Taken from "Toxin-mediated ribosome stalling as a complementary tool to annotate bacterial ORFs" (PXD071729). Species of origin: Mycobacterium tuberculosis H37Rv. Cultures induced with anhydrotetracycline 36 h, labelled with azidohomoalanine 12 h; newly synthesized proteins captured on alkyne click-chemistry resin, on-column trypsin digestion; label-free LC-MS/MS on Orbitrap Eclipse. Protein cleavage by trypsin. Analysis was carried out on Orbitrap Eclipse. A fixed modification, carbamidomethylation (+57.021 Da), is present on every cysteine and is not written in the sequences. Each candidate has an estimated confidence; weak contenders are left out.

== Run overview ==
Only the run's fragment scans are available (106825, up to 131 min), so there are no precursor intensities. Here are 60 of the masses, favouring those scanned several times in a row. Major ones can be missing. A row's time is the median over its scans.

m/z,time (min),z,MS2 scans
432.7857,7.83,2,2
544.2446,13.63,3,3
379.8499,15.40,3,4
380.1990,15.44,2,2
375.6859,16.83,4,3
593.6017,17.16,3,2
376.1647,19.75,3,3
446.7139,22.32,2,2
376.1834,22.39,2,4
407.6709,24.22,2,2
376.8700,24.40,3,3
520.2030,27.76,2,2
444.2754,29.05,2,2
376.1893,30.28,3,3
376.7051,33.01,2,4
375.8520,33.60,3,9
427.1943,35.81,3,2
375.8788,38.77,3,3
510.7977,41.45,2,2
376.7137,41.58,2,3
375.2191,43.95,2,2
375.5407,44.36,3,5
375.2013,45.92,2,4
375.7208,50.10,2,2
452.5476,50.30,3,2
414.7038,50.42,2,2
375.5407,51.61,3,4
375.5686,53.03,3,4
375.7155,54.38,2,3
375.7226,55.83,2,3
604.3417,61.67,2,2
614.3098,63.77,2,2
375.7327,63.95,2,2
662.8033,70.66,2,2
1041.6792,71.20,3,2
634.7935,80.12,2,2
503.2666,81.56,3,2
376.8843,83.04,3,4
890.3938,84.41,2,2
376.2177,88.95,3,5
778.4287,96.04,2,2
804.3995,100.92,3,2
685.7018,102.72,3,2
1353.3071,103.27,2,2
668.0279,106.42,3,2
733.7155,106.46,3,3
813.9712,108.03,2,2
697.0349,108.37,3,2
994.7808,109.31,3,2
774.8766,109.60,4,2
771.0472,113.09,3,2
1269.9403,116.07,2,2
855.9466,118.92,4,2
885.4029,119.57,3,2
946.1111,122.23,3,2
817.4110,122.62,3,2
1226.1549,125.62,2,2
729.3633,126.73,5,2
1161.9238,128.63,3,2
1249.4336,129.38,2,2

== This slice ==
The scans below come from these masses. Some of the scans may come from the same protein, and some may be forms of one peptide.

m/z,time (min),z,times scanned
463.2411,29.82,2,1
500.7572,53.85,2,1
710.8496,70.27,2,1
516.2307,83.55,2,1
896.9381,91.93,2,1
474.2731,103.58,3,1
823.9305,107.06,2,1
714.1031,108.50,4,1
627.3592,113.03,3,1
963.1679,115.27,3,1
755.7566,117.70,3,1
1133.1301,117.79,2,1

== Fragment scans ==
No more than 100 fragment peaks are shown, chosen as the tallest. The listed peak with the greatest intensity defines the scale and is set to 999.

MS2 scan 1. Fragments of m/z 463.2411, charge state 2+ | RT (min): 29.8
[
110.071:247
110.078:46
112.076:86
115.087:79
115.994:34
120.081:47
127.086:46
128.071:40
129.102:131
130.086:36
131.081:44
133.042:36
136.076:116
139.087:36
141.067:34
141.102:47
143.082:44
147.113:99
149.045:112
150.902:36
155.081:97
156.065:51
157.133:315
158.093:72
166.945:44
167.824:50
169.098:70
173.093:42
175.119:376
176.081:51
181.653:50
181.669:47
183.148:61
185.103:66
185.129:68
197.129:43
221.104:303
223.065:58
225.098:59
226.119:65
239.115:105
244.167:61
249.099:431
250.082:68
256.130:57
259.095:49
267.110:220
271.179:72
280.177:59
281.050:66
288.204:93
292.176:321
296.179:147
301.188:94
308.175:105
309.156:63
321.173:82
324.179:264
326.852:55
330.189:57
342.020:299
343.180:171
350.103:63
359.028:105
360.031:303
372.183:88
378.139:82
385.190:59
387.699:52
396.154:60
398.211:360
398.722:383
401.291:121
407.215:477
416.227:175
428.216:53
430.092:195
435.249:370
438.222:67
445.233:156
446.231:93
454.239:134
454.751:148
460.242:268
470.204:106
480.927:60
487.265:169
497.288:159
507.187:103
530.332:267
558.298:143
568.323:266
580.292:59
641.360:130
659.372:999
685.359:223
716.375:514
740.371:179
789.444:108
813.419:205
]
Putative peptide: EHEEIIR
Reliability: very strong, 99%
Peak labels: y1 (175.12), y2 (288.20), y3 (401.29), y4 (530.33), y5 (659.37), y5²⁺ (330.19), y6²⁺ (398.72), b2 (267.11), b3 (396.15), y1-NH3 (158.09), y2-NH3 (271.18), y5-H2O (641.36), b2-H2O (249.10), b3-H2O (378.14), b4-H2O (507.19), a2 (239.12), parent-H2O²⁺ (454.24), immonium H (110.07)

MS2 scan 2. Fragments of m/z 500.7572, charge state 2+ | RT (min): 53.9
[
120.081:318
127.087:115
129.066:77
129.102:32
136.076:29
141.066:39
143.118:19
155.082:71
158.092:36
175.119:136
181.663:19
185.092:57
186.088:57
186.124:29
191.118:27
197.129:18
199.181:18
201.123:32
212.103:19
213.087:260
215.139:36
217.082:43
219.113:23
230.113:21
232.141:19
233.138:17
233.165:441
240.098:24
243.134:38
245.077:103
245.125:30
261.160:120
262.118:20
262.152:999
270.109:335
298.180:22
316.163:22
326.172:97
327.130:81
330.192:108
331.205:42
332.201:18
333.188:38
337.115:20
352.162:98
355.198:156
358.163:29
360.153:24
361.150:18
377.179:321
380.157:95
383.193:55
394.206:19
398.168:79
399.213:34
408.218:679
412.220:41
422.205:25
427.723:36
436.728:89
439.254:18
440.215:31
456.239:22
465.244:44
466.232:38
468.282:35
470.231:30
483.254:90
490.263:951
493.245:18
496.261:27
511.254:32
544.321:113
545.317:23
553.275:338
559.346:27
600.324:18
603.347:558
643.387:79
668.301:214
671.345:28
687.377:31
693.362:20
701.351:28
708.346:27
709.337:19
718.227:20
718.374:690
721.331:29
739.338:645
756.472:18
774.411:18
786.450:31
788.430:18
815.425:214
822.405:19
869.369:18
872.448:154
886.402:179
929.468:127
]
Putative peptide: AGGPDILDSR
Reliability: very strong, 99%
Peak labels: y1 (175.12), y2 (262.15), y3 (377.18), y4 (490.26), y5 (603.35), y6 (718.37), y7 (815.43), y7²⁺ (408.22), y8 (872.45), y8²⁺ (436.73), y9 (929.47), y9²⁺ (465.24), b2 (129.07), b3 (186.09), b5 (398.17), b6 (511.25), y2-NH3 (245.13), y3-NH3 (360.15), y6-NH3 (701.35), y7-H2O²⁺ (399.21), y8-H2O²⁺ (427.72), y9-H2O²⁺ (456.24), b5-H2O (380.16), b6-H2O (493.25), a3 (158.09), a6 (483.25), internal GP-CO (127.09), internal GP (155.08), internal PD-CO (185.09), internal GGP (212.10), internal PD (213.09), internal GPD (270.11), internal PDI (326.17), internal GGPD (327.13), internal GPDI (383.19), internal PDIL (439.25)
Another precursor seems to contribute: LFADGYTGR, 2+, precursor 500.25. Ions: y2 (232.14), b2 (261.16), y3 (333.19), y5 (553.28), y6 (668.30), y7 (739.34), y8 (886.40)

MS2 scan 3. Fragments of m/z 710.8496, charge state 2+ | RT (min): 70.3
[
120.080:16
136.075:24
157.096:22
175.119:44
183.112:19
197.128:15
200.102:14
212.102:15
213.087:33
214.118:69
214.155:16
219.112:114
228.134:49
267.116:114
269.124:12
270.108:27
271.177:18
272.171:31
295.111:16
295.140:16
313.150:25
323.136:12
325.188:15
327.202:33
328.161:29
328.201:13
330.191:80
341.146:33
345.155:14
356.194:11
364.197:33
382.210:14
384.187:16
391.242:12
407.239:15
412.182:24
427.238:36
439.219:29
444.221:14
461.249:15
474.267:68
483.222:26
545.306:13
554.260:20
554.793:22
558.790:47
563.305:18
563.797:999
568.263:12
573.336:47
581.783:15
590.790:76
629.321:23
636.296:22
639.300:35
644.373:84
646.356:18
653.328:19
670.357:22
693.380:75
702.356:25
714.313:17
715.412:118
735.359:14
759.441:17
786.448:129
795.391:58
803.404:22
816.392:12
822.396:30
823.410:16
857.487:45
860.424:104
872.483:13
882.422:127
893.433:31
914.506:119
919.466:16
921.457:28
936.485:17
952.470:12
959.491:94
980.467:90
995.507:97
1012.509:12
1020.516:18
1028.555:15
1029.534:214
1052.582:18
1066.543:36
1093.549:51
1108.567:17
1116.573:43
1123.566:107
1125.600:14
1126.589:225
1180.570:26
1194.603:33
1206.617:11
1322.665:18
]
Putative peptide: AVGPYAWAGRCGR
Reliability: strong, 90%
Peak labels: y1 (175.12), b3 (228.13), b4 (325.19), b8 (816.39), b10 (1029.53), b10-NH3 (1012.51), immonium Y (136.08)
Another precursor seems to contribute: VGAAGALSGVAEYEK, 2+, precursor 711.37. Ions: b2 (157.10), b5 (356.19), y3 (439.22), y4 (568.26), y5 (639.30), y7 (795.39), y8 (882.42), y9 (995.51), y10 (1066.54), y11 (1123.57), y12 (1194.60), y14 (1322.67)

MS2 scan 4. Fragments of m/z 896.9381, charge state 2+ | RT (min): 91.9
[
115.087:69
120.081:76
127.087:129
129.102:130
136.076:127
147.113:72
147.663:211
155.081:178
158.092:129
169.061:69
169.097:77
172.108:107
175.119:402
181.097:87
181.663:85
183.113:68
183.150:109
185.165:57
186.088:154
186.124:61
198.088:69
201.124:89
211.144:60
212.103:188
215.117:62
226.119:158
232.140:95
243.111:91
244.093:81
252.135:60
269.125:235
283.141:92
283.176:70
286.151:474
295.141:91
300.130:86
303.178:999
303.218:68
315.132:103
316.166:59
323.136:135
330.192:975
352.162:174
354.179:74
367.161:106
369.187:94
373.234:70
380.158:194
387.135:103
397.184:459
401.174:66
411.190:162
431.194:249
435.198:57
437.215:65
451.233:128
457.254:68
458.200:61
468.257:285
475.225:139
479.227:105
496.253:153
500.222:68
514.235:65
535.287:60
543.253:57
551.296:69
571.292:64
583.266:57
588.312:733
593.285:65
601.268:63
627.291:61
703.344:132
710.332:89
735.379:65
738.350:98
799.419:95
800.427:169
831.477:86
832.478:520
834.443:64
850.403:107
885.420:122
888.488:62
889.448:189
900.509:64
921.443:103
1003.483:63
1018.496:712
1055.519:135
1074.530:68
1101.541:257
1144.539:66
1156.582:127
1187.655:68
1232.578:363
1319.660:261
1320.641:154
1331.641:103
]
Putative peptide: no confident match

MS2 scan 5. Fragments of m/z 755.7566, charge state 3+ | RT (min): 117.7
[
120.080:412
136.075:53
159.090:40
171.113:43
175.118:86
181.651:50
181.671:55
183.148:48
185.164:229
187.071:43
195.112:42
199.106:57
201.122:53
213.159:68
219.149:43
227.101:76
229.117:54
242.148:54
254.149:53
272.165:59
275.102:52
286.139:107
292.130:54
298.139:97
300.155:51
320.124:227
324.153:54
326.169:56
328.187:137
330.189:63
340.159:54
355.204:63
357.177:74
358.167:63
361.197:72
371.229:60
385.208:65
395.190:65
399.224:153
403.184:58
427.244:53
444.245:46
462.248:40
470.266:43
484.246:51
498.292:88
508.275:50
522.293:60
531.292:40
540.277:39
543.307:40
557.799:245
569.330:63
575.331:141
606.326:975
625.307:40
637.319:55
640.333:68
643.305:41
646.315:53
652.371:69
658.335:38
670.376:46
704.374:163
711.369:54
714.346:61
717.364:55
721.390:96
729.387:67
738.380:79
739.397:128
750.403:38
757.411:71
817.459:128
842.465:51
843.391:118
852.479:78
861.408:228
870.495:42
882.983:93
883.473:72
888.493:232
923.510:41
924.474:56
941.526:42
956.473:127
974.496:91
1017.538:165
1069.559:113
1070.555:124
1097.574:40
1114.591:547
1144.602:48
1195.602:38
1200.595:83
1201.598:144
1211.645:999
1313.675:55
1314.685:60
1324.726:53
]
Putative peptide: VIDAVATSLALPPEALELTWR
Reliability: very strong, 99%
Peak labels: y1 (175.12), y2 (361.20), y3 (462.25), y4 (575.33), y5 (704.37), y6 (817.46), y7 (888.49), y8 (1017.54), y9 (1114.59), y9²⁺ (557.80), y10 (1211.65), y10²⁺ (606.33), y11 (1324.73), b2 (213.16), b3 (328.19), b4 (399.22), b5 (498.29), b6 (569.33), b7 (670.38), b8 (757.41), b9 (870.50), b10 (941.53), y9-NH3 (1097.57), b7-H2O (652.37), b8-H2O (739.40), b9-H2O (852.48), a2 (185.16), a4 (371.23), internal AV (171.11), internal DA (187.07), internal PP (195.11), internal PE-CO (199.11), internal SL (201.12), internal PE (227.10), internal ID (229.12), internal AVA (242.15), internal DAV (286.14), internal PEA (298.14), internal IDA (300.16), internal PPE (324.15), internal DAVA (357.18), internal PPEAL (508.28), internal PPEALE (637.32), immonium W (159.09)
Another precursor seems to contribute: DGFVFGEAGALMLIETEEHAK, 3+, precursor 755.37. Ions: b3 (320.12), y6 (714.35), y7 (843.39), y8 (956.47), y9 (1069.56), y10 (1200.60), y11 (1313.68)

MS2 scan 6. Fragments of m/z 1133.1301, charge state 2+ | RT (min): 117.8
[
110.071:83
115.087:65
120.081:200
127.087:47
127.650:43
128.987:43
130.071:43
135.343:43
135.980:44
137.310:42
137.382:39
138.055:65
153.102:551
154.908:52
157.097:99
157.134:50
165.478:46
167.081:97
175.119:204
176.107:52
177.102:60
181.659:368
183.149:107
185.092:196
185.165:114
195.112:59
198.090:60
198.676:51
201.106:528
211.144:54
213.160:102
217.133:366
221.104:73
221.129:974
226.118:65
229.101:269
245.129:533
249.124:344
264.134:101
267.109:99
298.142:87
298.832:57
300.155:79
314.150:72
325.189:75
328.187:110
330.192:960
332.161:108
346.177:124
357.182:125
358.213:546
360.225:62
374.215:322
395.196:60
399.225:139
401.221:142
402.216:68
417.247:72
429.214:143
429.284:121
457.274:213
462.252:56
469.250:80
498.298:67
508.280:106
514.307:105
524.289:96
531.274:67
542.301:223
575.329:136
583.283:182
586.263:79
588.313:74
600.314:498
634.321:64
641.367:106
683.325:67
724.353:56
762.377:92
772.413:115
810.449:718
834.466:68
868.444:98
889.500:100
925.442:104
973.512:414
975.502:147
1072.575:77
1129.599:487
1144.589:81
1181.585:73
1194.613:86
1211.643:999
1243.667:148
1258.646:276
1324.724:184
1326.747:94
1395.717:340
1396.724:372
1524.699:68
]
Same neutral mass as scan 5, at another charge and at about the same time. Recurring here: that scan's b3, b4, b5, y1, y3, y4, y10 and y11.
Putative peptide: VIDAVATSLALPPEALELTWR
Reliability: strong, 90%
Peak labels: y1 (175.12), y3 (462.25), y4 (575.33), y10 (1211.64), y11 (1324.72), b2 (213.16), b3 (328.19), b4 (399.23), b5 (498.30), y10-NH3 (1194.61), a2 (185.17)
Another precursor seems to contribute: TFPMPSPFLVMATQNPIEHEGVYPLPEAQR, 3+, precursor 1132.90. Ions: b2 (249.12), b3 (346.18), y3 (374.22), y5 (600.31), y7 (810.45), y8 (973.51), y9 (1072.58), y10 (1129.60), y11 (1258.65)

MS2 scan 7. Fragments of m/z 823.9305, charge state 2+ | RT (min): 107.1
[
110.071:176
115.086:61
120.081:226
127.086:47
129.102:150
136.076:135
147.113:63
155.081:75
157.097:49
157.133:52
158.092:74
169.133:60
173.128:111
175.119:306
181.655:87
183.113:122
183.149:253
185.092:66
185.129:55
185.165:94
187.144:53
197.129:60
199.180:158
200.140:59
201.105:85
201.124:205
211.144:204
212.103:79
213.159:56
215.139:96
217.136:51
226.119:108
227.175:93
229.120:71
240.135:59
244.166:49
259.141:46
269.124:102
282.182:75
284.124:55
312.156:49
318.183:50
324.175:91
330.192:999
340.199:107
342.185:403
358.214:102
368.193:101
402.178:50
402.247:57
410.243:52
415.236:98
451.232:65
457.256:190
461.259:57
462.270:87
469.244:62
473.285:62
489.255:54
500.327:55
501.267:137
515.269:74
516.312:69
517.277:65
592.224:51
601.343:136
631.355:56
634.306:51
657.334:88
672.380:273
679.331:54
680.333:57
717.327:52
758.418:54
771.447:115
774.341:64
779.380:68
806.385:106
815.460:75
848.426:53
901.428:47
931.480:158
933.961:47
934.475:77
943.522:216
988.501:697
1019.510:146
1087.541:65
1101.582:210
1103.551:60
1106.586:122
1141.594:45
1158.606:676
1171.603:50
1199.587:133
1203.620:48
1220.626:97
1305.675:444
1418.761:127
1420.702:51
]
Putative peptide: MPLFGLGCVAGAAGVAR
Reliability: very strong, 99%
Peak labels: y1 (175.12), y4 (402.25), y5 (473.29), y7 (601.34), y8 (672.38), y9 (771.45), y10 (931.48), y11 (988.50), y12 (1101.58), y13 (1158.61), y14 (1305.68), y15 (1418.76), b3 (342.19), b4 (489.26), y1-NH3 (158.09), b3-H2O (324.18), a2 (201.11), a4 (461.26), internal LFG (318.18), internal PLF (358.21), internal PLFG (415.24), immonium F (120.08)

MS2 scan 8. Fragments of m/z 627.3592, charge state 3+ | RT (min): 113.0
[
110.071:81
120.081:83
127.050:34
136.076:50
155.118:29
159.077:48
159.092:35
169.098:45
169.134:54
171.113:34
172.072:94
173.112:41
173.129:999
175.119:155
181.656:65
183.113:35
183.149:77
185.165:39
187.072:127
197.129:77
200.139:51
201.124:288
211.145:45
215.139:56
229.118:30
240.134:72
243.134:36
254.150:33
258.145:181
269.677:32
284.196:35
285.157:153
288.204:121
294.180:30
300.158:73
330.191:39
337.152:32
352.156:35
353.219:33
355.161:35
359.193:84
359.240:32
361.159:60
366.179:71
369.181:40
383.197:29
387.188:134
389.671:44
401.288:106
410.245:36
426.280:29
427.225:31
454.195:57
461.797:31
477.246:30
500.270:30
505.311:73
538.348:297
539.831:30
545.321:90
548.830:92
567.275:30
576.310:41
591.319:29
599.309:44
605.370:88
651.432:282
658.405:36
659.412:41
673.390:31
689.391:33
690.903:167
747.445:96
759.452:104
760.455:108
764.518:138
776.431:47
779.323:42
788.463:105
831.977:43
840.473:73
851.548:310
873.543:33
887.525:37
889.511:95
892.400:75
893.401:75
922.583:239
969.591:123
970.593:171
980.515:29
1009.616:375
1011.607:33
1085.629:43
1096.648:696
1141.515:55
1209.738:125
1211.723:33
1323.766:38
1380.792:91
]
Putative peptide: SLGEIGNLSSASILHILR
Reliability: very strong, 99%
Peak labels: y1 (175.12), y2 (288.20), y3 (401.29), y4 (538.35), y4²⁺ (269.68), y5 (651.43), y6 (764.52), y7 (851.55), y7²⁺ (426.28), y8 (922.58), y8²⁺ (461.80), y9 (1009.62), y9²⁺ (505.31), y10 (1096.65), y10²⁺ (548.83), y11 (1209.74), y11²⁺ (605.37), y12 (1323.77), y13 (1380.79), y13²⁺ (690.90), y14²⁺ (747.45), y16²⁺ (840.47), b2 (201.12), b3 (258.15), b4 (387.19), b5 (500.27), b2-H2O (183.11), b3-H2O (240.13), b4-H2O (369.18), a2 (173.13), a4 (359.19), internal SA (159.08), internal LG (171.11), internal GN (172.07), internal GE (187.07), internal EI-CO (215.14), internal EI (243.13), internal IGN (285.16), internal LGE (300.16), immonium H (110.07)
Another precursor seems to contribute: QQMVDHGLPLTLWLAR, 3+, precursor 626.67. Ions: y3 (359.24), y4 (545.32), y5 (658.41), y6 (759.45), y8 (969.59)

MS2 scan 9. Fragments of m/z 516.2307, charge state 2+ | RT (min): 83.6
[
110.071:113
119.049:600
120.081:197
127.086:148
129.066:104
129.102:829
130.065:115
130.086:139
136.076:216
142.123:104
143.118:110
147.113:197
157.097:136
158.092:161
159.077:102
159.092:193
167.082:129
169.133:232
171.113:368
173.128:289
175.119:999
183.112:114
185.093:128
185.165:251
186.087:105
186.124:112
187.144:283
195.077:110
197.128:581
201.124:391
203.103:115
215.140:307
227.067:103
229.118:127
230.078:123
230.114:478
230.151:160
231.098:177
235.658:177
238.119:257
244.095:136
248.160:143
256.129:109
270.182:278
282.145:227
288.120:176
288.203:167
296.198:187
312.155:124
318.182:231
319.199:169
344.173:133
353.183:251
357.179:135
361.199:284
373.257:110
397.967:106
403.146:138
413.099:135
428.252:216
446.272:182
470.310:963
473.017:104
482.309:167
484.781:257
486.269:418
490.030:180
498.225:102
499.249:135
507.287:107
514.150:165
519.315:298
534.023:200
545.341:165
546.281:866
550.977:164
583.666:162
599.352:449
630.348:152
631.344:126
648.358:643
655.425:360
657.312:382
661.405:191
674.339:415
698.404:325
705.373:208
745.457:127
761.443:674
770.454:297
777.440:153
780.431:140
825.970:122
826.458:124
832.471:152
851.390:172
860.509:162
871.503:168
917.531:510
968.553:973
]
Putative peptide: unidentified
Several fragments fit a peptide of similar m/z: LGVIESLATK, 2+, precursor 515.81. Ions: y1 (147.11), b2 (171.11), y2 (248.16), b3 (270.18), y3 (319.20), y5 (519.32), y6 (648.36), y7 (761.44), y8 (860.51), y9 (917.53)

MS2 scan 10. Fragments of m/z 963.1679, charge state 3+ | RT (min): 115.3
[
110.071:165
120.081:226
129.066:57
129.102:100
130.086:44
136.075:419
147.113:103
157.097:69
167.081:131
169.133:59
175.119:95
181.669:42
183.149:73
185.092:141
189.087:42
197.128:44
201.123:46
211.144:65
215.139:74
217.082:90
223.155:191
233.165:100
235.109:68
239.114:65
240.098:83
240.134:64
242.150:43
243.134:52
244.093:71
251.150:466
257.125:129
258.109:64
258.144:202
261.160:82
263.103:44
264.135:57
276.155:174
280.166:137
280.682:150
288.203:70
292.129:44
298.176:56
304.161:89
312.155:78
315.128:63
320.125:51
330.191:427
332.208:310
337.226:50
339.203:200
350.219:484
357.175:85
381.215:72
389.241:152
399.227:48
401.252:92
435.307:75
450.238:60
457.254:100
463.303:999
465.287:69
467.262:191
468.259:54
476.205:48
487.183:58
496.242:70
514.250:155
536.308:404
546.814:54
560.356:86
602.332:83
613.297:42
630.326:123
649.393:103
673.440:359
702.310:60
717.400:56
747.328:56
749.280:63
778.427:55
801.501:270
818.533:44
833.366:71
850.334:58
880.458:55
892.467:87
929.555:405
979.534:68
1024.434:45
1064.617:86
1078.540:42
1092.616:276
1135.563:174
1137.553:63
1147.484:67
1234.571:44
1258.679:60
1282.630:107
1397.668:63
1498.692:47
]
Putative peptide: HLVLPLQQYPSLTDFGDANEIFIEK
Reliability: very strong, 99%
Peak labels: y1 (147.11), y2 (276.16), y3 (389.24), y4 (536.31), y5 (649.39), y6 (778.43), y9 (1078.54), y10 (1135.56), y11 (1282.63), y12 (1397.67), y13 (1498.69), b2 (251.15), b3 (350.22), b4 (463.30), b5 (560.36), b5²⁺ (280.68), b6 (673.44), b6²⁺ (337.23), b7 (801.50), b7²⁺ (401.25), b8 (929.56), b8²⁺ (465.29), b9 (1092.62), b9²⁺ (546.81), y1-H2O (129.10), y1-NH3 (130.09), y2-H2O (258.14), b3-H2O (332.21), a2 (223.16), a4 (435.31), internal PS-CO (157.10), internal PS-H2O (167.08), internal LP-CO (183.15), internal PS (185.09), internal TD-CO (189.09), internal LT-H2O (197.13), internal SL (201.12), internal LP (211.14), internal LT (215.14), internal TD (217.08), internal IF-CO (233.17), internal DF-CO (235.11), internal LQ (242.15), internal EI (243.13), internal NE (244.09), internal QQ (257.13), internal IF (261.16), internal DF (263.10), internal QY-CO (264.14), internal PSL-H2O (280.17), internal QY (292.13), internal PSL (298.18), internal ANE (315.13), internal DFG (320.13), internal PLQ (339.20), internal NEI (357.18), internal PLQQ (467.26), internal PSLTD (514.25), internal PLQQY (630.33), immonium H (110.07), immonium F (120.08), immonium Y (136.08)

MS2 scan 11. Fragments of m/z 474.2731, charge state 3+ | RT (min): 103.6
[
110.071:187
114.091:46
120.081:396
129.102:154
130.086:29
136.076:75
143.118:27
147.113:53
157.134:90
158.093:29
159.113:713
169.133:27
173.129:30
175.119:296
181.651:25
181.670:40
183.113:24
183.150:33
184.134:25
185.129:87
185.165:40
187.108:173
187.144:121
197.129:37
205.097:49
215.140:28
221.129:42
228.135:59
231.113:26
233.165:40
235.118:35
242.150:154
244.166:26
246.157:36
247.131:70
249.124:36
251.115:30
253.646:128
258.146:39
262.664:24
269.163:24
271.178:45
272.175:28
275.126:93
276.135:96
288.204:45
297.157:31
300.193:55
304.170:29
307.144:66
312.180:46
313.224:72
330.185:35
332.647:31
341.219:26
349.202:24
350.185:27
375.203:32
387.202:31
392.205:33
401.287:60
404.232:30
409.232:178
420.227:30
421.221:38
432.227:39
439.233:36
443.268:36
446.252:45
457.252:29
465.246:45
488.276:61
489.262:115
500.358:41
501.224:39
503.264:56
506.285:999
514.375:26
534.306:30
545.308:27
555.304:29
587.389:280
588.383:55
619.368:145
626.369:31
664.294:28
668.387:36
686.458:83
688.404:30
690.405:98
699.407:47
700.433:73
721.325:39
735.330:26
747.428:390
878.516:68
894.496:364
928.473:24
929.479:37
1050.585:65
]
Putative peptide: SVIAGVFGALPPHR
Reliability: very strong, 99%
Peak labels: y1 (175.12), y2 (312.18), y3 (409.23), y4 (506.29), y4²⁺ (253.65), y5 (619.37), y6 (690.41), y7 (747.43), y8 (894.50), y10 (1050.59), b2 (187.11), b3 (300.19), y1-NH3 (158.09), y3-NH3 (392.21), y4-H2O (488.28), y4-NH3 (489.26), a2 (159.11), internal IA-CO (157.13), internal IA (185.13), internal FG (205.10), internal AGV (228.14), internal PH (235.12), internal IAG (242.15), internal FGA (276.14), internal VIAG (341.22), internal AGVF (375.20), immonium H (110.07), immonium F (120.08)

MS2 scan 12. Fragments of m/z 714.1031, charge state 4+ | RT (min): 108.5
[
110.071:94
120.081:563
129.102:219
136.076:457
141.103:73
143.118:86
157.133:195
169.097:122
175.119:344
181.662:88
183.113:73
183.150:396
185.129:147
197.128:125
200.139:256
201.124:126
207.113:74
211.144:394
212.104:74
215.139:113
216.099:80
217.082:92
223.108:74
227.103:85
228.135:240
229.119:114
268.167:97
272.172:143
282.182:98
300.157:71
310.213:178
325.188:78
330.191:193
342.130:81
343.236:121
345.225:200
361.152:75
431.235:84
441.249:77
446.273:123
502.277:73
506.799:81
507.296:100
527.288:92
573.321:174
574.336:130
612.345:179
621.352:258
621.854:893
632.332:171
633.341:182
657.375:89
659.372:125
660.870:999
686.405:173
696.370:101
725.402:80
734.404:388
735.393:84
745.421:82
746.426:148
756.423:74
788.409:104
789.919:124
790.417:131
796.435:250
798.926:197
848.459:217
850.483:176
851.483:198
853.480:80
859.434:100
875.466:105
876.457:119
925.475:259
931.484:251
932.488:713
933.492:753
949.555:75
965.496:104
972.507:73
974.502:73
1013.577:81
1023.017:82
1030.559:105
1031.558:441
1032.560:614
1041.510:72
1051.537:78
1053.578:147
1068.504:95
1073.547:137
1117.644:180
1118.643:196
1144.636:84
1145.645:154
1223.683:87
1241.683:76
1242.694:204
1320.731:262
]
Against scan 1, this peptide measures about 1927.92 Da heavier. Recurring here: scan 1's y1, y5 and y5²⁺.
Putative peptide: YSQSEITDSFVEFPGLKEHEEIIR
Reliability: very strong, 99%
Peak labels: y1 (175.12), y5 (659.37), y5²⁺ (330.19), y6 (796.44), y7 (925.48), y8 (1053.58), y8²⁺ (527.29), y10 (1223.68), y10²⁺ (612.35), y11 (1320.73), y11²⁺ (660.87), y12²⁺ (734.40), y13²⁺ (798.93), y14²⁺ (848.46), y17²⁺ (1023.02), y18²⁺ (1073.55), y12-H2O²⁺ (725.40), y13-H2O²⁺ (789.92), y13-NH3²⁺ (790.42), b3-H2O (361.15), a2 (223.11), internal PGL (268.17), immonium H (110.07), immonium F (120.08), immonium Y (136.08)
Another precursor seems to contribute: IAPLVGELADTLGR, 2+, precursor 712.91. Ions: b2 (185.13), b3 (282.18), y3 (345.23), y4 (446.27), y7 (745.42), y9 (931.48), y10 (1030.56)

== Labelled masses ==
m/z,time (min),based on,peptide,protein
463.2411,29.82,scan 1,EHEEIIR,pks11
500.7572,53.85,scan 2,AGGPDILDSR,pks11
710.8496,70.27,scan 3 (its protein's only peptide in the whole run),AVGPYAWAGRCGR,Rv2628 (rests on one peptide)
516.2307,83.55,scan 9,no label,-
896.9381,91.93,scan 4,no label,-
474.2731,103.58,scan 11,SVIAGVFGALPPHR,pks11
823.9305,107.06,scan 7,MPLFGLGCVAGAAGVAR,pks11
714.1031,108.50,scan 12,YSQSEITDSFVEFPGLKEHEEIIR,pks11
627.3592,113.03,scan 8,SLGEIGNLSSASILHILR,pks11
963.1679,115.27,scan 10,HLVLPLQQYPSLTDFGDANEIFIEK,pks11
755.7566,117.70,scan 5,VIDAVATSLALPPEALELTWR,pks11
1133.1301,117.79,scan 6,VIDAVATSLALPPEALELTWR,pks11

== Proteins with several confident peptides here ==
- Scans 1, 2, 5, 6, 7, 8, 10, 11 and 12: 8 peptides of Methyl-branched alkylpyrone synthesis polyketide synthase-like Pks11 (pks11, P9WPF3). These scans cover residues 2-39, 51-75, 131-147, 208-217 and 283-321 of its 353 residues.